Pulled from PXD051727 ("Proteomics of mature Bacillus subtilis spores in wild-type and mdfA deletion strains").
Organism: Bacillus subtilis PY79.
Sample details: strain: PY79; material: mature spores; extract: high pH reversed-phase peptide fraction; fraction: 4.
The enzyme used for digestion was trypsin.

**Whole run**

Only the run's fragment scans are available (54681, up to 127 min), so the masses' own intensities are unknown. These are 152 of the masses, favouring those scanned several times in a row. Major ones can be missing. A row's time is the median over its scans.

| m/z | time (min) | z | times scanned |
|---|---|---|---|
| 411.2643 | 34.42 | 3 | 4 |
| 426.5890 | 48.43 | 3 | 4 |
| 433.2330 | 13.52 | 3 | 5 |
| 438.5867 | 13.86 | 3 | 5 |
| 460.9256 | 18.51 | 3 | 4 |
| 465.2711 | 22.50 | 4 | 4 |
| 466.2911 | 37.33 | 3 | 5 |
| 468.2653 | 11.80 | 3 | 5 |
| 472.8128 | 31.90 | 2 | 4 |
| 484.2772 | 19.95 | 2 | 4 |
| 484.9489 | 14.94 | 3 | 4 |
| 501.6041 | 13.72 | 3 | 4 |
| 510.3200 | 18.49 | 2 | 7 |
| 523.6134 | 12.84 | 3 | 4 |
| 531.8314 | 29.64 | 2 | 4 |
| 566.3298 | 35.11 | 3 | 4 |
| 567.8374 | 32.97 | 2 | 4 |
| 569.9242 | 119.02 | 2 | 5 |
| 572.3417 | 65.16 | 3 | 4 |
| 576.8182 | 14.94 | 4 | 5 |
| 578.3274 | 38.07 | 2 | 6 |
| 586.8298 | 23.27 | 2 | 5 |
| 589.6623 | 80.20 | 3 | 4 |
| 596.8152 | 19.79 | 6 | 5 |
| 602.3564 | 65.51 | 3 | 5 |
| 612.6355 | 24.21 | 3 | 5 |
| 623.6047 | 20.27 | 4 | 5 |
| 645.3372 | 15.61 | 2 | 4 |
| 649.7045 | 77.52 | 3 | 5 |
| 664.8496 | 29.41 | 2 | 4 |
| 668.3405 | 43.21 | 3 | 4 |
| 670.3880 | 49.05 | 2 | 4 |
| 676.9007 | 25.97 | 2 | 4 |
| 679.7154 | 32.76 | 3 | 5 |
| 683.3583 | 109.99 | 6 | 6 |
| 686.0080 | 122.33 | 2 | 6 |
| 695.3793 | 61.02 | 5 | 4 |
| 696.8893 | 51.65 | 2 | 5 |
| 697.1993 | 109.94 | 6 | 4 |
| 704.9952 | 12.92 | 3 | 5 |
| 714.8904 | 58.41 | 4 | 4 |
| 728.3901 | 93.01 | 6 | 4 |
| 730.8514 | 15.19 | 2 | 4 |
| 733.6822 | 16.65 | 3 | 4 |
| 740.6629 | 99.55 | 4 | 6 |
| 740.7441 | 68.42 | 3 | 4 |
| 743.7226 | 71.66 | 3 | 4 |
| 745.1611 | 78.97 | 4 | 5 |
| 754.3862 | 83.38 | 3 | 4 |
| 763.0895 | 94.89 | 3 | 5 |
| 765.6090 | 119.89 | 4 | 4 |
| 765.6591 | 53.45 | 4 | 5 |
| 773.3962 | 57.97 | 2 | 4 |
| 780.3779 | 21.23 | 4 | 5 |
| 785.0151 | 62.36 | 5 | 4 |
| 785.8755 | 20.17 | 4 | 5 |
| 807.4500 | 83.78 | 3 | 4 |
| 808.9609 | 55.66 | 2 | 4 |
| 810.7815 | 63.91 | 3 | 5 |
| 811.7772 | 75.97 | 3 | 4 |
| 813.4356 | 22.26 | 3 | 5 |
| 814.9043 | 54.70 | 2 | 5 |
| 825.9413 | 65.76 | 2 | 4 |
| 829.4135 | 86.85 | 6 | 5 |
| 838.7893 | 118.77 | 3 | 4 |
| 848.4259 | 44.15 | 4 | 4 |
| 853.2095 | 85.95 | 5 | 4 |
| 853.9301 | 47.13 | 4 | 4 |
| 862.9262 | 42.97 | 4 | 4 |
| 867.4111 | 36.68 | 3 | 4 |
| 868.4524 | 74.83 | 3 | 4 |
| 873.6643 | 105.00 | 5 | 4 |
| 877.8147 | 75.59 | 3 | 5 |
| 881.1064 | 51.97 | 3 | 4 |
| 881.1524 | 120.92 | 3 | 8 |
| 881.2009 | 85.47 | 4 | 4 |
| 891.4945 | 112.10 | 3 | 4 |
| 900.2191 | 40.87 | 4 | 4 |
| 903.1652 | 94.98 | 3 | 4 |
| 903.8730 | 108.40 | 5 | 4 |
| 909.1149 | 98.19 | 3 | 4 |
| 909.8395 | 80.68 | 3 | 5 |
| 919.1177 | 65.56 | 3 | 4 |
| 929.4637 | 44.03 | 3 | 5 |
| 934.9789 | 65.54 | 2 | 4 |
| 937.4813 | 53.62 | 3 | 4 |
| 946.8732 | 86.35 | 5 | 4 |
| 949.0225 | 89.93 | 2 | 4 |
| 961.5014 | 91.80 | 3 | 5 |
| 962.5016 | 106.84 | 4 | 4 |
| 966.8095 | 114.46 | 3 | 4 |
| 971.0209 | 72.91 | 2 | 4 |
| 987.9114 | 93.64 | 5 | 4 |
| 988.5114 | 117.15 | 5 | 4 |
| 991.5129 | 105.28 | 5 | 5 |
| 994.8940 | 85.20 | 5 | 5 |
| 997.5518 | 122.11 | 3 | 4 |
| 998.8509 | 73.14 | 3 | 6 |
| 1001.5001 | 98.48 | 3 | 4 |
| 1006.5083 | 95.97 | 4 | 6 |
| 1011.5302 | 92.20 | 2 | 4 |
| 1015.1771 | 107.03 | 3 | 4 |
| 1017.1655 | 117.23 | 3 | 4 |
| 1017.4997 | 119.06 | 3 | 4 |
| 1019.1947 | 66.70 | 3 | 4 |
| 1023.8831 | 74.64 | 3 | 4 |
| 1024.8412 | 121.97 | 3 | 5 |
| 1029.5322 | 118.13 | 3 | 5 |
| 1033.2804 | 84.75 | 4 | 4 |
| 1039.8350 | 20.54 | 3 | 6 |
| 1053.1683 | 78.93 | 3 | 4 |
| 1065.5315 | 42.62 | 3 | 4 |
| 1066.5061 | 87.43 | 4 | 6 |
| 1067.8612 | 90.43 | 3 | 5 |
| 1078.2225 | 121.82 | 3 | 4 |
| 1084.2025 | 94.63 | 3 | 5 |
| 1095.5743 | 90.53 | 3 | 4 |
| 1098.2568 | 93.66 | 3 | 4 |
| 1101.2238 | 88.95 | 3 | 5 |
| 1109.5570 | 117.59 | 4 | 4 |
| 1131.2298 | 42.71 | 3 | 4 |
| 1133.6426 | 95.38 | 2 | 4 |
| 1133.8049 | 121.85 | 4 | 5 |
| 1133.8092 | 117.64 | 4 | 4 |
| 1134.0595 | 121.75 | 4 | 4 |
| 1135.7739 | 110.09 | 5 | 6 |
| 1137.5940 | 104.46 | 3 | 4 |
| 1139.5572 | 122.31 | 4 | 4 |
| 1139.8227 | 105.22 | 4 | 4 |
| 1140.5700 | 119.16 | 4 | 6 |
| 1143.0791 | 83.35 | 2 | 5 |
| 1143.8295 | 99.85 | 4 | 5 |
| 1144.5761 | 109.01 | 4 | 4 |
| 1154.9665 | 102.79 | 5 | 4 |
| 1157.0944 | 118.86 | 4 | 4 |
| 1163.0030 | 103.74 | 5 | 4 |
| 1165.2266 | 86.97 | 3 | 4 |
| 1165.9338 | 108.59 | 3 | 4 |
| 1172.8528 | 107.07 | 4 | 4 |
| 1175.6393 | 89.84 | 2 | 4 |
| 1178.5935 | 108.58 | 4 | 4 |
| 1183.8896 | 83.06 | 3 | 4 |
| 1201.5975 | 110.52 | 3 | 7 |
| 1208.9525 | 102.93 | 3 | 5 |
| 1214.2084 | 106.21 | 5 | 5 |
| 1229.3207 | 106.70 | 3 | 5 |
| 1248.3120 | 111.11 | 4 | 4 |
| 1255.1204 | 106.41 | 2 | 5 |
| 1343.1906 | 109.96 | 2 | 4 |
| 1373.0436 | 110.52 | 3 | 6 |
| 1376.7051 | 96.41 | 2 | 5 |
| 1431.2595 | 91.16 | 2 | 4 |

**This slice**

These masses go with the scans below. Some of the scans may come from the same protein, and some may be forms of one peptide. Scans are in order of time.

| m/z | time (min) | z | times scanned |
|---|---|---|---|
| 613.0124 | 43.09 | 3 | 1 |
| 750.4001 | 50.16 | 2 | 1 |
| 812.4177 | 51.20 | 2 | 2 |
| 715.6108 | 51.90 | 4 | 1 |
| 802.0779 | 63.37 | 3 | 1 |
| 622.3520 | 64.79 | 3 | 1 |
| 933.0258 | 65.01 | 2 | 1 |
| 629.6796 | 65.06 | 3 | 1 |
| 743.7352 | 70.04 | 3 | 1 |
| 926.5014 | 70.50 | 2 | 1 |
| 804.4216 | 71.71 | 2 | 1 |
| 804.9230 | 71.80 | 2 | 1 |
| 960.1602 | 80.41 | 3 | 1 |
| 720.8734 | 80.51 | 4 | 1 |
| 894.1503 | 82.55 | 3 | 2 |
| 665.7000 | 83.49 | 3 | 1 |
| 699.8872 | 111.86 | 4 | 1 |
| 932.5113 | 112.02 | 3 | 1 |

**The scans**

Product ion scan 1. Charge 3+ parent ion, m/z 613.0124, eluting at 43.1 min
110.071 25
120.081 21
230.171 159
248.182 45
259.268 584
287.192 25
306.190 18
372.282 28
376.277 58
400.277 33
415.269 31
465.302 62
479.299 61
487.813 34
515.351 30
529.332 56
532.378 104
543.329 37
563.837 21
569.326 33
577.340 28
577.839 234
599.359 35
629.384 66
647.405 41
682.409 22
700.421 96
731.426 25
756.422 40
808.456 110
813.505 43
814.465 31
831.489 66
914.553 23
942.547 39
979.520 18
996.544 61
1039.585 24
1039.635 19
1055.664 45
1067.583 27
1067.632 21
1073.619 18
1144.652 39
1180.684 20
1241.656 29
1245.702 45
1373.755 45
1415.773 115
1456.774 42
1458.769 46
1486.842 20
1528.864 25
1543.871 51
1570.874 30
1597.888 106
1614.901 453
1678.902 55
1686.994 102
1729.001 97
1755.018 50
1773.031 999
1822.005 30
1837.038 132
Assignment: (tmt)-GIQTALEM(ox)TDRK(tmt)
Reliability: fairly confident
From: RsbT co-antagonist protein RsbRA (rsbRA, P42409)
Ion assignments:
110.071 25 ?
120.081 21 ?
230.171 159 intact tag
248.182 45 ?
259.268 584 ?
287.192 25 b1
306.190 18 ?
372.282 28 a2
376.277 58 y1
400.277 33 b2
415.269 31 ?
465.302 62 ?
479.299 61 ?
487.813 34 ?
515.351 30 y2-NH3
529.332 56 ?
532.378 104 y2
543.329 37 ?
563.837 21 ?
569.326 33 ?
577.340 28 ?
577.839 234 ?
599.359 35 ?
629.384 66 b4
647.405 41 y3
682.409 22 b5-H2O
700.421 96 b5
731.426 25 y4-NH3
756.422 40 ?
808.456 110 ?
813.505 43 b6
814.465 31 ?
831.489 66 y5-CH4SO
914.553 23 a7
942.547 39 b7
979.520 18 ?
996.544 61 ?
1039.585 24 ?
1039.635 19 ?
1055.664 45 ?
1067.583 27 ?
1067.632 21 ?
1073.619 18 y7-CH4SO
1144.652 39 y8-CH4SO
1180.684 20 ?
1241.656 29 b10-CH4SO
1245.702 45 y9-CH4SO
1373.755 45 y10-CH4SO
1415.773 115 ?
1456.774 42 ?
1458.769 46 ?
1486.842 20 y11-CH4SO
1528.864 25 ?
1543.871 51 ?
1570.874 30 ?
1597.888 106 ?
1614.901 453 ?
1678.902 55 ?
1686.994 102 ?
1729.001 97 ?
1755.018 50 ?
1773.031 999 ?
1822.005 30 ?
1837.038 132 prec

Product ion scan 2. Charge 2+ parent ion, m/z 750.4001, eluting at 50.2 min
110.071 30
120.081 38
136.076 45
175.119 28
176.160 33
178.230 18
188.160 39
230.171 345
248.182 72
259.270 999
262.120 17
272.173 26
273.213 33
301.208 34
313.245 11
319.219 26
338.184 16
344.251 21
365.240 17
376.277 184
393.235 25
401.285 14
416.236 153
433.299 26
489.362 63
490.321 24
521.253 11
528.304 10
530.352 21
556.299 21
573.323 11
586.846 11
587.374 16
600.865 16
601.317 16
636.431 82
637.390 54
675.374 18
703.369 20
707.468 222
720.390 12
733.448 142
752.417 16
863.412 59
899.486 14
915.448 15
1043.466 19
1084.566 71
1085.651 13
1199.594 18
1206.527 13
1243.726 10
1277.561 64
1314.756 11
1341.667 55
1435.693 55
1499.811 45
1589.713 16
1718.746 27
Assignment: (tmt)-AN(deam)GQFDFNK(tmt)
Reliability: confident
From: Uncharacterized protein YppG (yppG, P50835)
Ion assignments:
110.071 30 ?
120.081 38 immonium F
136.076 45 ?
175.119 28 ?
176.160 33 ?
178.230 18 ?
188.160 39 ?
230.171 345 intact tag
248.182 72 ?
259.270 999 ?
262.120 17 ?
272.173 26 ?
273.213 33 a1
301.208 34 b1
313.245 11 ?
319.219 26 ?
338.184 16 ?
344.251 21 ?
365.240 17 ?
376.277 184 y1
393.235 25 ?
401.285 14 ?
416.236 153 b2
433.299 26 ?
489.362 63 ?
490.321 24 y2
521.253 11 ?
528.304 10 ?
530.352 21 ?
556.299 21 ?
573.323 11 a4
586.846 11 ?
587.374 16 ?
600.865 16 ?
601.317 16 b4
636.431 82 ?
637.390 54 y3
675.374 18 ?
703.369 20 ?
707.468 222 ?
720.390 12 ?
733.448 142 ?
752.417 16 y4
863.412 59 b6
899.486 14 y5
915.448 15 ?
1043.466 19 ?
1084.566 71 y7
1085.651 13 ?
1199.594 18 y8
1206.527 13 ?
1243.726 10 ?
1277.561 64 ?
1314.756 11 ?
1341.667 55 ?
1435.693 55 ?
1499.811 45 ?
1589.713 16 ?
1718.746 27 ?

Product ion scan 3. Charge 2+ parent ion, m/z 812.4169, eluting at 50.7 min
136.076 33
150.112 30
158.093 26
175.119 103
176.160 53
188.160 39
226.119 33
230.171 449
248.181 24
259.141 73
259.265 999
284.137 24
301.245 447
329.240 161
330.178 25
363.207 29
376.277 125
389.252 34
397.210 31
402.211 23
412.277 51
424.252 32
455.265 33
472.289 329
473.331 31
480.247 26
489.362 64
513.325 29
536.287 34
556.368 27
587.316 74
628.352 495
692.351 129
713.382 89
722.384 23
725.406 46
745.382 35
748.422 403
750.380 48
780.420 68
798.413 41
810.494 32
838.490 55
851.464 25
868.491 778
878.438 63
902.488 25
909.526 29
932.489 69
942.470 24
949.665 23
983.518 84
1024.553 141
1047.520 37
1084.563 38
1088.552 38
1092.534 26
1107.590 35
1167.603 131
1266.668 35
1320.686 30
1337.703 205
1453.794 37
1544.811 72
Assignment: (tmt)-VM(ox)TDPIADM(ox)LTR
Reliability: confident
From: Small ribosomal subunit protein uS8 (rpsH, P12879)
Ion assignments:
136.076 33 ?
150.112 30 ?
158.093 26 y1-NH3
175.119 103 y1
176.160 53 ?
188.160 39 ?
226.119 33 ?
230.171 449 intact tag
248.181 24 ?
259.141 73 y2-NH3
259.265 999 ?
284.137 24 ?
301.245 447 a1
329.240 161 b1
330.178 25 ?
363.207 29 ?
376.277 125 ?
389.252 34 y3
397.210 31 ?
402.211 23 ?
412.277 51 b2-CH4SO
424.252 32 ?
455.265 33 ?
472.289 329 y4-CH4SO
473.331 31 ?
480.247 26 ?
489.362 64 ?
513.325 29 b3-CH4SO
536.287 34 y4
556.368 27 ?
587.316 74 y5-CH4SO
628.352 495 b4-CH4SO
692.351 129 b4
713.382 89 ?
722.384 23 ?
725.406 46 b5-CH4SO
745.382 35 ?
748.422 403 ?
750.380 48 ?
780.420 68 prec-CH4SO++
798.413 41 ?
810.494 32 ?
838.490 55 b6-CH4SO
851.464 25 ?
868.491 778 y8-CH4SO
878.438 63 ?
902.488 25 b6
909.526 29 b7-CH4SO
932.489 69 y8
942.470 24 ?
949.665 23 ?
983.518 84 y9-CH4SO
1024.553 141 b8-CH4SO
1047.520 37 y9
1084.563 38 y10-CH4SO
1088.552 38 b8
1092.534 26 ?
1107.590 35 ?
1167.603 131 ?
1266.668 35 ?
1320.686 30 ?
1337.703 205 ?
1453.794 37 ?
1544.811 72 ?

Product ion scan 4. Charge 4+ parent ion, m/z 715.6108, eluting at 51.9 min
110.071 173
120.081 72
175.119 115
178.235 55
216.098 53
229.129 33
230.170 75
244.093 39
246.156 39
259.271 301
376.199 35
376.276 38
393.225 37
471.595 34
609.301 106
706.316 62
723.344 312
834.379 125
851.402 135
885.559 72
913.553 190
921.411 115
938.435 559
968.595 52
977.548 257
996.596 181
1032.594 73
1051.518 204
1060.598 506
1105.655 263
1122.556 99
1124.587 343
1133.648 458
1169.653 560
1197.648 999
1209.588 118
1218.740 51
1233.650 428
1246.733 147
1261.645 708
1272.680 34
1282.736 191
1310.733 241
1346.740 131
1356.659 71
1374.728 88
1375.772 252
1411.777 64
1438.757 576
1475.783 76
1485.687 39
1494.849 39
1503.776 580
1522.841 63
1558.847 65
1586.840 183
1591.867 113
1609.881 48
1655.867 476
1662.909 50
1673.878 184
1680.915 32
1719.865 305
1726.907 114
Assignment: (tmt)-M(ox)K(tmt)NEM(ox)HLEFSALSQNESFAR
Reliability: confident
From: Anti-sigma F factor (spoIIAB, P10728)
Ion assignments:
110.071 173 immonium H
120.081 72 immonium F
175.119 115 y1
178.235 55 ?
216.098 53 ?
229.129 33 y2-NH3
230.170 75 intact tag
244.093 39 ?
246.156 39 y2
259.271 301 ?
376.199 35 y3-NH3
376.276 38 ?
393.225 37 y3
471.595 34 ?
609.301 106 y5
706.316 62 y6-NH3
723.344 312 y6
834.379 125 y7-NH3
851.402 135 y7
885.559 72 ?
913.553 190 b4-CH4SO
921.411 115 y8-NH3
938.435 559 y8
968.595 52 ?
977.548 257 b4
996.596 181 ?
1032.594 73 ?
1051.518 204 y9
1060.598 506 ?
1105.655 263 ?
1122.556 99 y10
1124.587 343 b5
1133.648 458 ?
1169.653 560 ?
1197.648 999 b6-CH4SO
1209.588 118 y11
1218.740 51 ?
1233.650 428 a6
1246.733 147 ?
1261.645 708 b6
1272.680 34 ?
1282.736 191 ?
1310.733 241 b7-CH4SO
1346.740 131 a7
1356.659 71 y12
1374.728 88 b7
1375.772 252 ?
1411.777 64 ?
1438.757 576 ?
1475.783 76 a8
1485.687 39 y13
1494.849 39 ?
1503.776 580 b8
1522.841 63 ?
1558.847 65 ?
1586.840 183 b9-CH4SO
1591.867 113 ?
1609.881 48 ?
1655.867 476 ?
1662.909 50 ?
1673.878 184 b10-CH4SO
1680.915 32 ?
1719.865 305 b10-H2O
1726.907 114 ?

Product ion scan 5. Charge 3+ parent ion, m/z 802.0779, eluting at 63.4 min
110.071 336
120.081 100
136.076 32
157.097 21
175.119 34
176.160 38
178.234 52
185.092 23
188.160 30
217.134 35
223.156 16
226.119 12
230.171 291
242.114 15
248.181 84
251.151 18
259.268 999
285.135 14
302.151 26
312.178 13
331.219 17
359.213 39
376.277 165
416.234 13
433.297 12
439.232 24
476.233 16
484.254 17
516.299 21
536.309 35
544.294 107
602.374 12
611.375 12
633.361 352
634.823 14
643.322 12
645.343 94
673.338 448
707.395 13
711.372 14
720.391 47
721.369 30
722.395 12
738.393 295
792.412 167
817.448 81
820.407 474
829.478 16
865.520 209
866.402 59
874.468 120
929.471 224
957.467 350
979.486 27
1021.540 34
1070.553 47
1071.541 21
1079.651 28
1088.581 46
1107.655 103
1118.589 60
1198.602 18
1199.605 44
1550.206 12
Assignment: (tmt)-EGQEFHLQSPFGPSPC(cam)K(tmt) selected as M+1
Reliability: confident
From: Uncharacterized protein YndB (yndB, O31806)
Ion assignments:
110.071 336 immonium H
120.081 100 immonium F
136.076 32 ?
157.097 21 internal SP-CO
175.119 34 ?
176.160 38 ?
178.234 52 ?
185.092 23 internal SP
188.160 30 ?
217.134 35 ?
223.156 16 internal HL-CO
226.119 12 ?
230.171 291 intact tag
242.114 15 internal GPS
248.181 84 ?
251.151 18 internal HL
259.268 999 ?
285.135 14 internal FH
302.151 26 internal PFG
312.178 13 ?
331.219 17 a1
359.213 39 b1
376.277 165 y1
416.234 13 b2
433.297 12 ?
439.232 24 ?
476.233 16 ?
484.254 17 ?
516.299 21 a3
536.309 35 y2
544.294 107 b3
602.374 12 ?
611.375 12 ?
633.361 352 y3
634.823 14 ?
643.322 12 b9++
645.343 94 a4
673.338 448 b4
707.395 13 ?
711.372 14 ?
720.391 47 y4
721.369 30 ?
722.395 12 ?
738.393 295 ?
792.412 167 y12++
817.448 81 y5
820.407 474 b5
829.478 16 ?
865.520 209 ?
866.402 59 ?
874.468 120 y6
929.471 224 a6
957.467 350 b6
979.486 27 ?
1021.540 34 y7
1070.553 47 b7
1071.541 21 ?
1079.651 28 ?
1088.581 46 ?
1107.655 103 ?
1118.589 60 y8
1198.602 18 b8
1199.605 44 b8 isotope
1550.206 12 ?

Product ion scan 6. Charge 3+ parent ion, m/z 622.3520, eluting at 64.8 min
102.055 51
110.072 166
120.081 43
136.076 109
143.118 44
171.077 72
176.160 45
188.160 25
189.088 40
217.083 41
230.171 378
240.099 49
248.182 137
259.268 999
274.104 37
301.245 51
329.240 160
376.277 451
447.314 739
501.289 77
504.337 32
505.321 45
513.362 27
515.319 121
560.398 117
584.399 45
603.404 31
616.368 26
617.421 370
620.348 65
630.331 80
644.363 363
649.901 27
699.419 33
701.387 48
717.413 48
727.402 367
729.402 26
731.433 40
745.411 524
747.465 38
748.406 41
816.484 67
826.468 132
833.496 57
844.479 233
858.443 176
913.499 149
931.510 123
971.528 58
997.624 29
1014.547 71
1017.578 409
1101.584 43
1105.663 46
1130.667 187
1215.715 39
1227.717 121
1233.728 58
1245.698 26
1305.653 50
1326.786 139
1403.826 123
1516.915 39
Assignment: (tmt)-VWETVSTSEGIAK(tmt)
Reliability: confident
From: Uncharacterized protein YndB (yndB, O31806)
Ion assignments:
102.055 51 immonium E
110.072 166 ?
120.081 43 ?
136.076 109 ?
143.118 44 ?
171.077 72 internal ST-H2O
176.160 45 ?
188.160 25 ?
189.088 40 internal ST
217.083 41 internal SE
230.171 378 intact tag
240.099 49 ?
248.182 137 ?
259.268 999 ?
274.104 37 internal SEG
301.245 51 a1
329.240 160 b1
376.277 451 y1
447.314 739 y2
501.289 77 ?
504.337 32 ?
505.321 45 ?
513.362 27 ?
515.319 121 b2
560.398 117 y3
584.399 45 ?
603.404 31 ?
616.368 26 a3
617.421 370 y4
620.348 65 ?
630.331 80 ?
644.363 363 b3
649.901 27 ?
699.419 33 ?
701.387 48 ?
717.413 48 a4
727.402 367 b4-H2O
729.402 26 ?
731.433 40 ?
745.411 524 b4
747.465 38 ?
748.406 41 ?
816.484 67 a5
826.468 132 b5-H2O
833.496 57 y6
844.479 233 b5
858.443 176 ?
913.499 149 b6-H2O
931.510 123 b6
971.528 58 ?
997.624 29 ?
1014.547 71 b7-H2O
1017.578 409 ?
1101.584 43 b8-H2O
1105.663 46 ?
1130.667 187 ?
1215.715 39 ?
1227.717 121 ?
1233.728 58 ?
1245.698 26 ?
1305.653 50 b10
1326.786 139 ?
1403.826 123 ?
1516.915 39 ?

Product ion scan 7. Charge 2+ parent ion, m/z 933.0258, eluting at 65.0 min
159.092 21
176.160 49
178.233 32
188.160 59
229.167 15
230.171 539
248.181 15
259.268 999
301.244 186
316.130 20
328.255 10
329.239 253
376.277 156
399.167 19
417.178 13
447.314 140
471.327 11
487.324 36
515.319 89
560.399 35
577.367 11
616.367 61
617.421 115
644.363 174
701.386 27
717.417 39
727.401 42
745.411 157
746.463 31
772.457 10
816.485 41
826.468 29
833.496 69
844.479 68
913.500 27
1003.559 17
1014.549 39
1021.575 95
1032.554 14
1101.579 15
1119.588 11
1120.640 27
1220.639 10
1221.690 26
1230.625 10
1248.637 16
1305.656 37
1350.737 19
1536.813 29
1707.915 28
Same neutral mass as scan 6, in a different charge state and at about the same time. Shared peaks include scan 6's b4, b5, b10, y1, y2, y3, y4 and y6.
Assignment: (tmt)-VWETVSTSEGIAK(tmt)
Reliability: confident
From: Uncharacterized protein YndB (yndB, O31806)
Ion assignments:
159.092 21 immonium W
176.160 49 ?
178.233 32 ?
188.160 59 ?
229.167 15 ?
230.171 539 intact tag
248.181 15 ?
259.268 999 ?
301.244 186 a1
316.130 20 internal WE
328.255 10 ?
329.239 253 b1
376.277 156 y1
399.167 19 internal WET-H2O
417.178 13 internal WET
447.314 140 y2
471.327 11 ?
487.324 36 a2
515.319 89 b2
560.399 35 y3
577.367 11 ?
616.367 61 a3
617.421 115 y4
644.363 174 b3
701.386 27 ?
717.417 39 a4
727.401 42 b4-H2O
745.411 157 b4
746.463 31 y5
772.457 10 ?
816.485 41 a5
826.468 29 b5-H2O
833.496 69 y6
844.479 68 b5
913.500 27 b6-H2O
1003.559 17 y8-H2O
1014.549 39 b7-H2O
1021.575 95 y8
1032.554 14 b7
1101.579 15 b8-H2O
1119.588 11 b8
1120.640 27 y9
1220.639 10 a9
1221.690 26 y10
1230.625 10 b9-H2O
1248.637 16 b9
1305.656 37 b10
1350.737 19 y11
1536.813 29 y12
1707.915 28 ?

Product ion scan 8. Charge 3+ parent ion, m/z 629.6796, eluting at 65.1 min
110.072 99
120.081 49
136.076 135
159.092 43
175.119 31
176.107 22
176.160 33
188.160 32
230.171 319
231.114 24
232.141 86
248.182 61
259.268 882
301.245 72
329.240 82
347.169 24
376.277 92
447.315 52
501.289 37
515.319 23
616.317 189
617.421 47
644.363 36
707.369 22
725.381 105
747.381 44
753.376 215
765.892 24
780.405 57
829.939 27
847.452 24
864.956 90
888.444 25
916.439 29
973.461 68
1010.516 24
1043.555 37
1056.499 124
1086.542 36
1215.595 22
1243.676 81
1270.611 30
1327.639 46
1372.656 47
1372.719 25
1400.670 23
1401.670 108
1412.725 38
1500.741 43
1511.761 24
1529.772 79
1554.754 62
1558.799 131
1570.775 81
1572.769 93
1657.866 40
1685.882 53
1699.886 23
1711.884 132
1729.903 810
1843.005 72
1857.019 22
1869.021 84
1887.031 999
Assignment: (tmt)-VWETVSTSEGIAK(tmt) plus a sodium ion in place of a proton (+21.982 Da), site not determined
Reliability: tentative
From: Uncharacterized protein YndB (yndB, O31806), if the peptide is right
Ion assignments:
110.072 99 ?
120.081 49 ?
136.076 135 ?
159.092 43 immonium W
175.119 31 ?
176.107 22 ?
176.160 33 ?
188.160 32 ?
230.171 319 intact tag
231.114 24 ?
232.141 86 ?
248.182 61 ?
259.268 882 ?
301.245 72 a1
329.240 82 b1
347.169 24 ?
376.277 92 y1
447.315 52 y2
501.289 37 ?
515.319 23 b2
616.317 189 ?
617.421 47 y4
644.363 36 b3
707.369 22 ?
725.381 105 ?
747.381 44 ?
753.376 215 ?
765.892 24 ?
780.405 57 ?
829.939 27 ?
847.452 24 ?
864.956 90 ?
888.444 25 ?
916.439 29 ?
973.461 68 ?
1010.516 24 ?
1043.555 37 y8
1056.499 124 ?
1086.542 36 ?
1215.595 22 ?
1243.676 81 y10
1270.611 30 b9
1327.639 46 b10
1372.656 47 ?
1372.719 25 y11
1400.670 23 ?
1401.670 108 ?
1412.725 38 ?
1500.741 43 ?
1511.761 24 b12
1529.772 79 ?
1554.754 62 ?
1558.799 131 y12
1570.775 81 ?
1572.769 93 ?
1657.866 40 ?
1685.882 53 ?
1699.886 23 ?
1711.884 132 ?
1729.903 810 ?
1843.005 72 ?
1857.019 22 ?
1869.021 84 ?
1887.031 999 prec

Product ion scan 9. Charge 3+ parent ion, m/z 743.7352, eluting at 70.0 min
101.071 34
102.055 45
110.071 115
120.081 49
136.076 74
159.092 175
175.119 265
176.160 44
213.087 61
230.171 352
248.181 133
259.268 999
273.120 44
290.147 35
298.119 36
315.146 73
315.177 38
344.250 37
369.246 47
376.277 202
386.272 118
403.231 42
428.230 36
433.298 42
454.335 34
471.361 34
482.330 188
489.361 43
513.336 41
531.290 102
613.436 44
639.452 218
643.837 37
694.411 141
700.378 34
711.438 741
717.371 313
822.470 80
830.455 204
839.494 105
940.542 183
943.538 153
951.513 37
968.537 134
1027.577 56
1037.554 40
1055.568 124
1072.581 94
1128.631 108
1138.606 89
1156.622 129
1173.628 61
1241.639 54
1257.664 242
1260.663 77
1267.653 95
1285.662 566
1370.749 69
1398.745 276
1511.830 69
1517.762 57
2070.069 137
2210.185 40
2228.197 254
Assignment: (tmt)-RLPDQESTELIWQIDR selected as M+1
Reliability: confident
From: RsbT co-antagonist protein RsbRA (rsbRA, P42409)
Ion assignments:
101.071 34 immonium Q
102.055 45 immonium E
110.071 115 ?
120.081 49 ?
136.076 74 ?
159.092 175 immonium W
175.119 265 y1
176.160 44 ?
213.087 61 internal PD
230.171 352 intact tag
248.181 133 ?
259.268 999 ?
273.120 44 y2-NH3
290.147 35 y2
298.119 36 ?
315.146 73 internal WQ
315.177 38 ?
344.250 37 ?
369.246 47 ?
376.277 202 ?
386.272 118 b1
403.231 42 y3
428.230 36 internal IWQ
433.298 42 ?
454.335 34 ?
471.361 34 a2
482.330 188 b2-NH3
489.361 43 ?
513.336 41 ?
531.290 102 y4
613.436 44 ?
639.452 218 ?
643.837 37 ?
694.411 141 b4-NH3
700.378 34 ?
711.438 741 b4
717.371 313 y5
822.470 80 b5-NH3
830.455 204 y6
839.494 105 b5
940.542 183 a6
943.538 153 y7
951.513 37 b6-NH3
968.537 134 b6
1027.577 56 a7
1037.554 40 b7-H2O
1055.568 124 b7
1072.581 94 y8
1128.631 108 a8
1138.606 89 b8-H2O
1156.622 129 b8
1173.628 61 y9
1241.639 54 ?
1257.664 242 a9
1260.663 77 y10
1267.653 95 b9-H2O
1285.662 566 b9
1370.749 69 a10
1398.745 276 b10
1511.830 69 b11
1517.762 57 y12
2070.069 137 ?
2210.185 40 ?
2228.197 254 prec

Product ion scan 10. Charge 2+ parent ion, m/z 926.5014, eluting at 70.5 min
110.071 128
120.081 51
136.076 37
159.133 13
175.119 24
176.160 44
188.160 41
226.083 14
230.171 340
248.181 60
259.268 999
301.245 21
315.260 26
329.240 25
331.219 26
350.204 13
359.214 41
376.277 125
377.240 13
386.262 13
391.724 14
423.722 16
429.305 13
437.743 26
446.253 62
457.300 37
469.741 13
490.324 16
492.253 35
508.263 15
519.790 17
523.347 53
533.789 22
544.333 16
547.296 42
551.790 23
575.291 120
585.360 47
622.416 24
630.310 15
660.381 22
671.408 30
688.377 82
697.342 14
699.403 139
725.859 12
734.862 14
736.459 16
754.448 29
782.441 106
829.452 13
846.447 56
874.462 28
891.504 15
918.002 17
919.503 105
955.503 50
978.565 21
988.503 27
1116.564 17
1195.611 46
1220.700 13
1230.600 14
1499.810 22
Assignment: (tmt)-ESELWNQNVFK(tmt)
Reliability: confident
From: Type II restriction enzyme BsuMI component YdiS (ydiS, O34885)
Ion assignments:
110.071 128 ?
120.081 51 immonium F
136.076 37 ?
159.133 13 ?
175.119 24 ?
176.160 44 ?
188.160 41 ?
226.083 14 ?
230.171 340 intact tag
248.181 60 ?
259.268 999 ?
301.245 21 ?
315.260 26 ?
329.240 25 ?
331.219 26 a1
350.204 13 ?
359.214 41 b1
376.277 125 y1
377.240 13 ?
386.262 13 ?
391.724 14 ?
423.722 16 ?
429.305 13 ?
437.743 26 ?
446.253 62 b2
457.300 37 ?
469.741 13 ?
490.324 16 ?
492.253 35 ?
508.263 15 ?
519.790 17 ?
523.347 53 y2
533.789 22 ?
544.333 16 ?
547.296 42 a3
551.790 23 ?
575.291 120 b3
585.360 47 ?
622.416 24 y3
630.310 15 ?
660.381 22 a4
671.408 30 ?
688.377 82 b4
697.342 14 ?
699.403 139 ?
725.859 12 ?
734.862 14 ?
736.459 16 y4
754.448 29 ?
782.441 106 ?
829.452 13 ?
846.447 56 ?
874.462 28 b5
891.504 15 ?
918.002 17 prec-NH3++
919.503 105 ?
955.503 50 ?
978.565 21 y6
988.503 27 b6
1116.564 17 b7
1195.611 46 ?
1220.700 13 ?
1230.600 14 b8
1499.810 22 ?

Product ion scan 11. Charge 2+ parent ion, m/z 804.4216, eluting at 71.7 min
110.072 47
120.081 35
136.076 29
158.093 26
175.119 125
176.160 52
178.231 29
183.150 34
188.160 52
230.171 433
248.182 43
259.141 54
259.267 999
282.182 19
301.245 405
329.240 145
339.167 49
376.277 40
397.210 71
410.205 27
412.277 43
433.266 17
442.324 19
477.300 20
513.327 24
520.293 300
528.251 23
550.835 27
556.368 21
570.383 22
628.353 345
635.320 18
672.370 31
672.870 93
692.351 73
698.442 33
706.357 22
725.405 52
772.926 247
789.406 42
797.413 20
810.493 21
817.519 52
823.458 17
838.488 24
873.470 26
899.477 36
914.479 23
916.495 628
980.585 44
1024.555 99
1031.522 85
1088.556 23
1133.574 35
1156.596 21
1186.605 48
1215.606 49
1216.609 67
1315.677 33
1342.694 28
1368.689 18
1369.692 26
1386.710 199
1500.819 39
Against scan 3, this peptide measures about 15.99 Da lighter. The peaks in common include that scan's b1, b4, b8 and y1. Shifted by that mass: scan 3's y4 to 520.293, y8 to 916.495, y9 to 1031.522.
Assignment: (tmt)-VM(ox)TDPIADMLTR
Reliability: confident
From: Small ribosomal subunit protein uS8 (rpsH, P12879)
Ion assignments:
110.072 47 ?
120.081 35 ?
136.076 29 ?
158.093 26 y1-NH3
175.119 125 y1
176.160 52 ?
178.231 29 ?
183.150 34 ?
188.160 52 ?
230.171 433 intact tag
248.182 43 ?
259.141 54 y2-NH3
259.267 999 ?
282.182 19 internal PIA
301.245 405 a1
329.240 145 b1
339.167 49 ?
376.277 40 ?
397.210 71 internal DPIA
410.205 27 ?
412.277 43 b2-CH4SO
433.266 17 ?
442.324 19 ?
477.300 20 ?
513.327 24 b3-CH4SO
520.293 300 y4
528.251 23 internal PIADM
550.835 27 ?
556.368 21 ?
570.383 22 ?
628.353 345 b4-CH4SO
635.320 18 y5
672.370 31 ?
672.870 93 ?
692.351 73 b4
698.442 33 ?
706.357 22 y6
725.405 52 b5-CH4SO
772.926 247 ?
789.406 42 b5
797.413 20 ?
810.493 21 ?
817.519 52 ?
823.458 17 ?
838.488 24 b6-CH4SO
873.470 26 ?
899.477 36 y8-NH3
914.479 23 ?
916.495 628 y8
980.585 44 ?
1024.555 99 b8-CH4SO
1031.522 85 y9
1088.556 23 b8
1133.574 35 ?
1156.596 21 ?
1186.605 48 ?
1215.606 49 y11-CH4SO
1216.609 67 y11-CH4SO isotope
1315.677 33 ?
1342.694 28 ?
1368.689 18 ?
1369.692 26 ?
1386.710 199 ?
1500.819 39 ?

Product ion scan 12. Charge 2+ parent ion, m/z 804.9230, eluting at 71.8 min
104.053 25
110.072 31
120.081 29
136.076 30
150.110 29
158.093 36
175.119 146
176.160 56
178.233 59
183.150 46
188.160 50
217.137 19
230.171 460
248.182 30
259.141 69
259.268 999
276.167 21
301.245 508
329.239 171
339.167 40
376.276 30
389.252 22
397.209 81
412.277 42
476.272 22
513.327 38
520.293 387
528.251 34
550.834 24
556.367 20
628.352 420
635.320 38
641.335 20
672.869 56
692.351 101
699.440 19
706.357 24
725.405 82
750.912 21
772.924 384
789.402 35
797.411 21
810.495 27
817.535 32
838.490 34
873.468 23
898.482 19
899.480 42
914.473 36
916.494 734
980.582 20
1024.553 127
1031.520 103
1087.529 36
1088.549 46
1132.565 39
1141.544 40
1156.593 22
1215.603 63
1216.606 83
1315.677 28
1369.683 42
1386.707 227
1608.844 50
Assignment: (tmt)-VM(ox)TDPIADMLTR selected as M+1
Reliability: confident
From: Small ribosomal subunit protein uS8 (rpsH, P12879)
Ion assignments:
104.053 25 immonium M
110.072 31 ?
120.081 29 ?
136.076 30 ?
150.110 29 ?
158.093 36 y1-NH3
175.119 146 y1
176.160 56 ?
178.233 59 ?
183.150 46 ?
188.160 50 ?
217.137 19 ?
230.171 460 intact tag
248.182 30 ?
259.141 69 y2-NH3
259.268 999 ?
276.167 21 y2
301.245 508 a1
329.239 171 b1
339.167 40 ?
376.276 30 ?
389.252 22 y3
397.209 81 internal DPIA
412.277 42 b2-CH4SO
476.272 22 b2
513.327 38 b3-CH4SO
520.293 387 y4
528.251 34 internal PIADM
550.834 24 ?
556.367 20 ?
628.352 420 b4-CH4SO
635.320 38 y5
641.335 20 internal PIADML
672.869 56 ?
692.351 101 b4
699.440 19 ?
706.357 24 y6
725.405 82 b5-CH4SO
750.912 21 ?
772.924 384 ?
789.402 35 b5
797.411 21 ?
810.495 27 ?
817.535 32 ?
838.490 34 b6-CH4SO
873.468 23 ?
898.482 19 y8-H2O
899.480 42 y8-H2O isotope
914.473 36 ?
916.494 734 y8
980.582 20 ?
1024.553 127 b8-CH4SO
1031.520 103 y9
1087.529 36 ?
1088.549 46 b8
1132.565 39 y10
1141.544 40 ?
1156.593 22 ?
1215.603 63 y11-CH4SO
1216.606 83 y11-CH4SO isotope
1315.677 28 ?
1369.683 42 ?
1386.707 227 ?
1608.844 50 ?

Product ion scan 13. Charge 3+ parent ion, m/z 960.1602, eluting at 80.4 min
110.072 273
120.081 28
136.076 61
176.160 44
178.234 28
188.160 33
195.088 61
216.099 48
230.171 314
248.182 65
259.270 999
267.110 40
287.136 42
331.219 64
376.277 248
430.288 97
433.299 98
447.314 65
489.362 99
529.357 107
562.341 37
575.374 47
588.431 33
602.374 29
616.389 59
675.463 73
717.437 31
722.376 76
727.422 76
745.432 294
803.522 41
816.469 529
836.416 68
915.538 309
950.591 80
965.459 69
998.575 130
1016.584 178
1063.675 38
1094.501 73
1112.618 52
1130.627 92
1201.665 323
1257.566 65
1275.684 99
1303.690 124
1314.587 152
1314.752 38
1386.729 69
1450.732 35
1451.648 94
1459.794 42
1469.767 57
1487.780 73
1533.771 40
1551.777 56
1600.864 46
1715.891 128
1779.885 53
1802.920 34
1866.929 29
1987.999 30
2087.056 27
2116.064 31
Assignment: (tmt)-TVVSEAVTNAIIHGYEENC(cam)EGK(tmt)
Reliability: confident
From: Anti-sigma F factor (spoIIAB, P10728)
Ion assignments:
110.072 273 immonium H
120.081 28 ?
136.076 61 immonium Y
176.160 44 ?
178.234 28 ?
188.160 33 ?
195.088 61 internal HG
216.099 48 internal TN
230.171 314 intact tag
248.182 65 ?
259.270 999 ?
267.110 40 ?
287.136 42 internal TNA
331.219 64 b1
376.277 248 y1
430.288 97 b2
433.299 98 y2
447.314 65 ?
489.362 99 ?
529.357 107 b3
562.341 37 y3
575.374 47 ?
588.431 33 ?
602.374 29 ?
616.389 59 b4
675.463 73 ?
717.437 31 a5
722.376 76 y4
727.422 76 b5-H2O
745.432 294 b5
803.522 41 ?
816.469 529 b6
836.416 68 y5
915.538 309 b7
950.591 80 ?
965.459 69 y6
998.575 130 b8-H2O
1016.584 178 b8
1063.675 38 ?
1094.501 73 y7
1112.618 52 b9-H2O
1130.627 92 b9
1201.665 323 b10
1257.566 65 y8
1275.684 99 ?
1303.690 124 ?
1314.587 152 y9
1314.752 38 b11
1386.729 69 ?
1450.732 35 ?
1451.648 94 y10
1459.794 42 ?
1469.767 57 ?
1487.780 73 ?
1533.771 40 ?
1551.777 56 ?
1600.864 46 ?
1715.891 128 ?
1779.885 53 ?
1802.920 34 ?
1866.929 29 ?
1987.999 30 ?
2087.056 27 ?
2116.064 31 ?

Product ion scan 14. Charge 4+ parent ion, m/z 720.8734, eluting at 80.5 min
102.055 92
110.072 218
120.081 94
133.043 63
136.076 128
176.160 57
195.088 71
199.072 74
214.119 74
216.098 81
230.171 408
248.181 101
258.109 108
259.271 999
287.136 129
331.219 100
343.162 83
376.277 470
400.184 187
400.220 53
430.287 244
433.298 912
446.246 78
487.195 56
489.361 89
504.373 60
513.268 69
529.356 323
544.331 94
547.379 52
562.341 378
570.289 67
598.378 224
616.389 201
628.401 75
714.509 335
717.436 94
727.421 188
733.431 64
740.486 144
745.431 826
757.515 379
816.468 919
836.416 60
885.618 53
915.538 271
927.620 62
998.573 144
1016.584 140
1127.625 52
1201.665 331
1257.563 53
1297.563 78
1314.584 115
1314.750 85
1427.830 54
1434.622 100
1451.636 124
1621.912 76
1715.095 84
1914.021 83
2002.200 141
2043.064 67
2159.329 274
Assignment: (tmt)-TVVSEAVTNAIIHGYEENC(cam)EGK(tmt) selected as M+2
Reliability: confident
From: Anti-sigma F factor (spoIIAB, P10728)
Ion assignments:
102.055 92 immonium E
110.072 218 immonium H
120.081 94 ?
133.043 63 immonium C(cam)
136.076 128 immonium Y
176.160 57 ?
195.088 71 internal HG
199.072 74 ?
214.119 74 ?
216.098 81 internal TN
230.171 408 intact tag
248.181 101 ?
258.109 108 ?
259.271 999 ?
287.136 129 internal TNA
331.219 100 b1
343.162 83 ?
376.277 470 y1
400.184 187 ?
400.220 53 internal TNAI
430.287 244 b2
433.298 912 y2
446.246 78 ?
487.195 56 internal HGYE
489.361 89 ?
504.373 60 ?
513.268 69 ?
529.356 323 b3
544.331 94 y3-H2O
547.379 52 ?
562.341 378 y3
570.289 67 ?
598.378 224 b4-H2O
616.389 201 b4
628.401 75 ?
714.509 335 ?
717.436 94 a5
727.421 188 b5-H2O
733.431 64 ?
740.486 144 ?
745.431 826 b5
757.515 379 ?
816.468 919 b6
836.416 60 y5
885.618 53 ?
915.538 271 b7
927.620 62 ?
998.573 144 b8-H2O
1016.584 140 b8
1127.625 52 ?
1201.665 331 b10
1257.563 53 y8
1297.563 78 y9-NH3
1314.584 115 y9
1314.750 85 b11
1427.830 54 b12
1434.622 100 y10-NH3
1451.636 124 y10
1621.912 76 b14
1715.095 84 ?
1914.021 83 b16
2002.200 141 ?
2043.064 67 b17
2159.329 274 ?

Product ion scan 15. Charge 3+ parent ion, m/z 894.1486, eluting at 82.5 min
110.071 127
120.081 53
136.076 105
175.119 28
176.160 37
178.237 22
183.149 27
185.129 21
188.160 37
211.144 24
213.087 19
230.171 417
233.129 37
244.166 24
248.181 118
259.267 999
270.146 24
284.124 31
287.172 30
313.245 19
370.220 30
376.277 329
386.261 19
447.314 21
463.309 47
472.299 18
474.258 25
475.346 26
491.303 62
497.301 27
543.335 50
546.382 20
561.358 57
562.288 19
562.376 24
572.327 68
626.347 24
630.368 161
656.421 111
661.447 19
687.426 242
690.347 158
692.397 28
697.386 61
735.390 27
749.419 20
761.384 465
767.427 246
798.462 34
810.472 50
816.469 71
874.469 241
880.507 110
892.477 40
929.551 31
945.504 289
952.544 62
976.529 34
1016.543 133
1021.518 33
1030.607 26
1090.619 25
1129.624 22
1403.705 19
Assignment: (tmt)-M(ox)GGAQAIAALAYGTETIEPVDK(tmt)
Reliability: confident
From: Histidinol dehydrogenase (hisD, O34651)
Ion assignments:
110.071 127 ?
120.081 53 ?
136.076 105 immonium Y
175.119 28 ?
176.160 37 ?
178.237 22 ?
183.149 27 ?
185.129 21 ?
188.160 37 ?
211.144 24 ?
213.087 19 ?
230.171 417 intact tag
233.129 37 ?
244.166 24 ?
248.181 118 ?
259.267 999 ?
270.146 24 ?
284.124 31 ?
287.172 30 ?
313.245 19 ?
370.220 30 ?
376.277 329 y1
386.261 19 ?
447.314 21 ?
463.309 47 ?
472.299 18 ?
474.258 25 ?
475.346 26 ?
491.303 62 y2
497.301 27 ?
543.335 50 ?
546.382 20 ?
561.358 57 ?
562.288 19 b4
562.376 24 ?
572.327 68 ?
626.347 24 b5-CH4SO
630.368 161 ?
656.421 111 ?
661.447 19 ?
687.426 242 y4
690.347 158 b5
692.397 28 ?
697.386 61 b6-CH4SO
735.390 27 ?
749.419 20 ?
761.384 465 b6
767.427 246 ?
798.462 34 y5-H2O
810.472 50 b7-CH4SO
816.469 71 y5
874.469 241 b7
880.507 110 ?
892.477 40 ?
929.551 31 y6
945.504 289 b8
952.544 62 b9-CH4SO
976.529 34 ?
1016.543 133 b9
1021.518 33 ?
1030.607 26 y7
1090.619 25 ?
1129.624 22 b10
1403.705 19 ?

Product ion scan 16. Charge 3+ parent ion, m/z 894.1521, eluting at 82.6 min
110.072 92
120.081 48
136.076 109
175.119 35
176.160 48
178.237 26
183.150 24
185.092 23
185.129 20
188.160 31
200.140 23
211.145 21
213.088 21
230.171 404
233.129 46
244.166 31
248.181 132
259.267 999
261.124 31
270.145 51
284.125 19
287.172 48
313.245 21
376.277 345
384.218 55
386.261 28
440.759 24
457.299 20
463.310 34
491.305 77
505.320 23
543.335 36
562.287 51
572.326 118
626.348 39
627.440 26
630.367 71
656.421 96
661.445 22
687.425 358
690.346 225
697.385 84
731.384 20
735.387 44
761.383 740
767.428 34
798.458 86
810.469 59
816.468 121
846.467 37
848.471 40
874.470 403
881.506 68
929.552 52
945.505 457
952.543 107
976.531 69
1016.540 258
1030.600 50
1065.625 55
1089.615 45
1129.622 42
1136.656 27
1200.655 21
The same precursor as scan 15 and at about the same time. The peaks in common include scan 15's b9, b10, y1, y2, y4, y5, y6 and y7.
Assignment: (tmt)-M(ox)GGAQAIAALAYGTETIEPVDK(tmt)
Reliability: fairly confident
From: Histidinol dehydrogenase (hisD, O34651)
Ion assignments:
110.072 92 ?
120.081 48 ?
136.076 109 immonium Y
175.119 35 ?
176.160 48 ?
178.237 26 ?
183.150 24 ?
185.092 23 ?
185.129 20 internal AI
188.160 31 ?
200.140 23 ?
211.145 21 ?
213.088 21 ?
230.171 404 intact tag
233.129 46 ?
244.166 31 ?
248.181 132 ?
259.267 999 ?
261.124 31 ?
270.145 51 ?
284.125 19 ?
287.172 48 ?
313.245 21 ?
376.277 345 y1
384.218 55 ?
386.261 28 ?
440.759 24 ?
457.299 20 ?
463.310 34 ?
491.305 77 y2
505.320 23 ?
543.335 36 ?
562.287 51 b4
572.326 118 ?
626.348 39 b5-CH4SO
627.440 26 ?
630.367 71 ?
656.421 96 ?
661.445 22 ?
687.425 358 y4
690.346 225 b5
697.385 84 b6-CH4SO
731.384 20 ?
735.387 44 ?
761.383 740 b6
767.428 34 ?
798.458 86 y5-H2O
810.469 59 b7-CH4SO
816.468 121 y5
846.467 37 a7
848.471 40 ?
874.470 403 b7
881.506 68 b8-CH4SO
929.552 52 y6
945.505 457 b8
952.543 107 b9-CH4SO
976.531 69 ?
1016.540 258 b9
1030.600 50 y7
1065.625 55 b10-CH4SO
1089.615 45 ?
1129.622 42 b10
1136.656 27 ?
1200.655 21 b11

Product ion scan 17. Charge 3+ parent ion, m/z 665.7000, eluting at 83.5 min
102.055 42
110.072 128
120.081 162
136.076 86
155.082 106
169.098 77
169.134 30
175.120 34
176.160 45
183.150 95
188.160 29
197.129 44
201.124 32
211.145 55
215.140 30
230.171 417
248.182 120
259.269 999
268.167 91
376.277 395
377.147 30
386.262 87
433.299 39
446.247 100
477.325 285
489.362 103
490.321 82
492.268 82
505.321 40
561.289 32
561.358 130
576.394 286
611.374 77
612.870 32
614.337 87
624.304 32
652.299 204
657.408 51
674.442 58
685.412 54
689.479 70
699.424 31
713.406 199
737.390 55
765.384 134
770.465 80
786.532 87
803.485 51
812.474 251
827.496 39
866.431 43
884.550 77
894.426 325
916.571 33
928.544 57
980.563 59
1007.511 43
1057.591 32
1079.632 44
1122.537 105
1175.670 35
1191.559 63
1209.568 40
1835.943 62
Assignment: (tmt)-FDC(cam)IEIDSPLVTK(tmt)
Reliability: confident
From: Histidinol dehydrogenase (hisD, O34651)
Ion assignments:
102.055 42 immonium E
110.072 128 ?
120.081 162 immonium F
136.076 86 ?
155.082 106 ?
169.098 77 ?
169.134 30 ?
175.120 34 ?
176.160 45 ?
183.150 95 ?
188.160 29 ?
197.129 44 ?
201.124 32 ?
211.145 55 ?
215.140 30 ?
230.171 417 intact tag
248.182 120 ?
259.269 999 ?
268.167 91 ?
376.277 395 y1
377.147 30 ?
386.262 87 ?
433.299 39 ?
446.247 100 ?
477.325 285 y2
489.362 103 ?
490.321 82 ?
492.268 82 b2
505.321 40 ?
561.289 32 ?
561.358 130 ?
576.394 286 y3
611.374 77 ?
612.870 32 ?
614.337 87 ?
624.304 32 a3
652.299 204 b3
657.408 51 ?
674.442 58 ?
685.412 54 ?
689.479 70 y4
699.424 31 ?
713.406 199 ?
737.390 55 a4
765.384 134 b4
770.465 80 ?
786.532 87 y5
803.485 51 ?
812.474 251 ?
827.496 39 ?
866.431 43 a5
884.550 77 ?
894.426 325 b5
916.571 33 ?
928.544 57 ?
980.563 59 ?
1007.511 43 b6
1057.591 32 ?
1079.632 44 ?
1122.537 105 b7
1175.670 35 ?
1191.559 63 b8-H2O
1209.568 40 b8
1835.943 62 ?

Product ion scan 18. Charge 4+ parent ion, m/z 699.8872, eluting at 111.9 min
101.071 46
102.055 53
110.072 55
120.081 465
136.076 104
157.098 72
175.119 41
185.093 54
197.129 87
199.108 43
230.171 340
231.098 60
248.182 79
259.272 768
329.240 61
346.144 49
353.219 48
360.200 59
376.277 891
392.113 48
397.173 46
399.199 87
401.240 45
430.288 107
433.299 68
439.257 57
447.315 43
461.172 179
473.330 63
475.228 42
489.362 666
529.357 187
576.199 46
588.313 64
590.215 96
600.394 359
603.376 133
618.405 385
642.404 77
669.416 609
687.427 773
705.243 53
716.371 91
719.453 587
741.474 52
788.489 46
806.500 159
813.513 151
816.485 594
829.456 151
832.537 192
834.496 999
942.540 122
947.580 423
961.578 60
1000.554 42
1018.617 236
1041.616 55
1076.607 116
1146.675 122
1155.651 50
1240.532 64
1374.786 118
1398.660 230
Assignment: (tmt)-VTVASFIAQLDPTM(ox)DELTEIK(tmt) selected as M+1
Reliability: confident
From: Anti-sigma F factor (spoIIAB, P10728)
Ion assignments:
101.071 46 immonium Q
102.055 53 immonium E
110.072 55 ?
120.081 465 immonium F
136.076 104 ?
157.098 72 ?
175.119 41 ?
185.093 54 ?
197.129 87 ?
199.108 43 internal PT
230.171 340 intact tag
231.098 60 internal TE
248.182 79 ?
259.272 768 ?
329.240 61 b1
346.144 49 internal PTM(ox)
353.219 48 ?
360.200 59 ?
376.277 891 y1
392.113 48 internal M(ox)DE
397.173 46 ?
399.199 87 ?
401.240 45 ?
430.288 107 b2
433.299 68 ?
439.257 57 ?
447.315 43 ?
461.172 179 internal DPTM(ox)
473.330 63 ?
475.228 42 ?
489.362 666 y2
529.357 187 b3
576.199 46 ?
588.313 64 ?
590.215 96 internal PTM(ox)DE
600.394 359 b4
603.376 133 ?
618.405 385 y3
642.404 77 ?
669.416 609 b5-H2O
687.427 773 b5
705.243 53 ?
716.371 91 ?
719.453 587 y4
741.474 52 ?
788.489 46 ?
806.500 159 a6
813.513 151 ?
816.485 594 b6-H2O
829.456 151 ?
832.537 192 y5
834.496 999 b6
942.540 122 ?
947.580 423 b7
961.578 60 y6
1000.554 42 ?
1018.617 236 b8
1041.616 55 ?
1076.607 116 y7
1146.675 122 b9
1155.651 50 ?
1240.532 64 ?
1374.786 118 b11
1398.660 230 ?

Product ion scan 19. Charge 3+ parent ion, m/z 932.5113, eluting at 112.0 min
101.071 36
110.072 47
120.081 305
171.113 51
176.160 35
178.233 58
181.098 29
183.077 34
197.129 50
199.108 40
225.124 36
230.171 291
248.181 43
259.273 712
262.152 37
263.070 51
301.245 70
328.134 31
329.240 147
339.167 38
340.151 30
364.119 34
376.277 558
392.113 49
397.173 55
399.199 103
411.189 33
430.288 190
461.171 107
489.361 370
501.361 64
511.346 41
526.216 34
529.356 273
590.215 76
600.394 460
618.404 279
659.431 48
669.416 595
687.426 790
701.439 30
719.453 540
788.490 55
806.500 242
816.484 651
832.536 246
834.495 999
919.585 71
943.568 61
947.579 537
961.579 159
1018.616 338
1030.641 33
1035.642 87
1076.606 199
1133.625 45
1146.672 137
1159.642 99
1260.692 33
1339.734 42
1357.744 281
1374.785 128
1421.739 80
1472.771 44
Assignment: (tmt)-VTVASFIAQLDPTM(ox)DELTEIK(tmt)
Reliability: confident
From: Anti-sigma F factor (spoIIAB, P10728)
Ion assignments:
101.071 36 immonium Q
110.072 47 ?
120.081 305 immonium F
171.113 51 internal VA
176.160 35 ?
178.233 58 ?
181.098 29 internal PT-H2O
183.077 34 ?
197.129 50 ?
199.108 40 internal PT
225.124 36 ?
230.171 291 intact tag
248.181 43 ?
259.273 712 ?
262.152 37 ?
263.070 51 internal M(ox)D
301.245 70 a1
328.134 31 ?
329.240 147 b1
339.167 38 ?
340.151 30 ?
364.119 34 internal TM(ox)D
376.277 558 y1
392.113 49 internal M(ox)DE
397.173 55 ?
399.199 103 ?
411.189 33 ?
430.288 190 b2
461.171 107 internal DPTM(ox)
489.361 370 y2
501.361 64 a3
511.346 41 b3-H2O
526.216 34 ?
529.356 273 b3
590.215 76 internal PTM(ox)DE
600.394 460 b4
618.404 279 y3
659.431 48 a5
669.416 595 b5-H2O
687.426 790 b5
701.439 30 y4-H2O
719.453 540 y4
788.490 55 ?
806.500 242 a6
816.484 651 b6-H2O
832.536 246 y5
834.495 999 b6
919.585 71 a7
943.568 61 y6-H2O
947.579 537 b7
961.579 159 y6
1018.616 338 b8
1030.641 33 ?
1035.642 87 ?
1076.606 199 y7
1133.625 45 ?
1146.672 137 b9
1159.642 99 y8-CH4SO
1260.692 33 y9-CH4SO
1339.734 42 ?
1357.744 281 y10-CH4SO
1374.785 128 b11
1421.739 80 y10
1472.771 44 y11-CH4SO

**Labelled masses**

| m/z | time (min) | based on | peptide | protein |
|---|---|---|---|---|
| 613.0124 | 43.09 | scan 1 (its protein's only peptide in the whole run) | (tmt)-GIQTALEM(ox)TDRK(tmt) | rsbRA (rests on one peptide) |
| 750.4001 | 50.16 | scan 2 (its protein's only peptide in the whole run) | (tmt)-AN(deam)GQFDFNK(tmt) | yppG (rests on one peptide) |
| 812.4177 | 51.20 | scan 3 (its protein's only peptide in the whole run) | (tmt)-VM(ox)TDPIADM(ox)LTR | rpsH (rests on one peptide) |
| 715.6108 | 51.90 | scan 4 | (tmt)-M(ox)K(tmt)NEM(ox)HLEFSALSQNESFAR | spoIIAB |
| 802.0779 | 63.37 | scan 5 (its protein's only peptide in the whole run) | (tmt)-EGQEFHLQSPFGPSPC(cam)K(tmt) selected as M+1 | yndB (rests on one peptide) |
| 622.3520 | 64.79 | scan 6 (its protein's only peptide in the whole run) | (tmt)-VWETVSTSEGIAK(tmt) | yndB (rests on one peptide) |
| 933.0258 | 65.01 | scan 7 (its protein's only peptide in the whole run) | (tmt)-VWETVSTSEGIAK(tmt) | yndB (rests on one peptide) |
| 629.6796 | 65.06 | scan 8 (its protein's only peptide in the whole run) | (tmt)-VWETVSTSEGIAK(tmt) and a sodium ion in place of a proton (+21.982 Da), position not fixed by the fragments (only a guess) | yndB, if the peptide is right (rests on one peptide) |
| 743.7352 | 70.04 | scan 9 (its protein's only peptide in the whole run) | (tmt)-RLPDQESTELIWQIDR selected as M+1 | rsbRA (rests on one peptide) |
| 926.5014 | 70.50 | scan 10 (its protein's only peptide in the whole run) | (tmt)-ESELWNQNVFK(tmt) | ydiS (rests on one peptide) |
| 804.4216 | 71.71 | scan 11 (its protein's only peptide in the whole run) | (tmt)-VM(ox)TDPIADMLTR | rpsH (rests on one peptide) |
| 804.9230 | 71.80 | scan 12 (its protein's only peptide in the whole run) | (tmt)-VM(ox)TDPIADMLTR selected as M+1 | rpsH (rests on one peptide) |
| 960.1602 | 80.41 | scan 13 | (tmt)-TVVSEAVTNAIIHGYEENC(cam)EGK(tmt) | spoIIAB |
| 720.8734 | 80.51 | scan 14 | (tmt)-TVVSEAVTNAIIHGYEENC(cam)EGK(tmt) selected as M+2 | spoIIAB |
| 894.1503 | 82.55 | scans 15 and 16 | (tmt)-M(ox)GGAQAIAALAYGTETIEPVDK(tmt) | hisD |
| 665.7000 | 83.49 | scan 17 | (tmt)-FDC(cam)IEIDSPLVTK(tmt) | hisD |
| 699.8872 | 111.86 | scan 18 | (tmt)-VTVASFIAQLDPTM(ox)DELTEIK(tmt) selected as M+1 | spoIIAB |
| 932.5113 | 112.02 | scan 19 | (tmt)-VTVASFIAQLDPTM(ox)DELTEIK(tmt) | spoIIAB |

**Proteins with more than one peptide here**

- Scans 1 and 9: 2 peptides of RsbT co-antagonist protein RsbRA (rsbRA, P42409). These scans cover residues 103-118 and 257-268 of its 274 residues.
- Scans 4, 13, 14, 18 and 19: 3 peptides of Anti-sigma F factor (spoIIAB, P10728). These scans cover residues 1-63 of its 146 residues.
- Scans 5, 6 and 7: 2 peptides of Uncharacterized protein YndB (yndB, O31806). These scans cover residues 25-37 and 48-64 of its 144 residues. Scan 8 may belong here too.
- Scans 15, 16 and 17: 2 peptides of Histidinol dehydrogenase (hisD, O34651). These scans cover residues 51-63 and 181-202 of its 427 residues.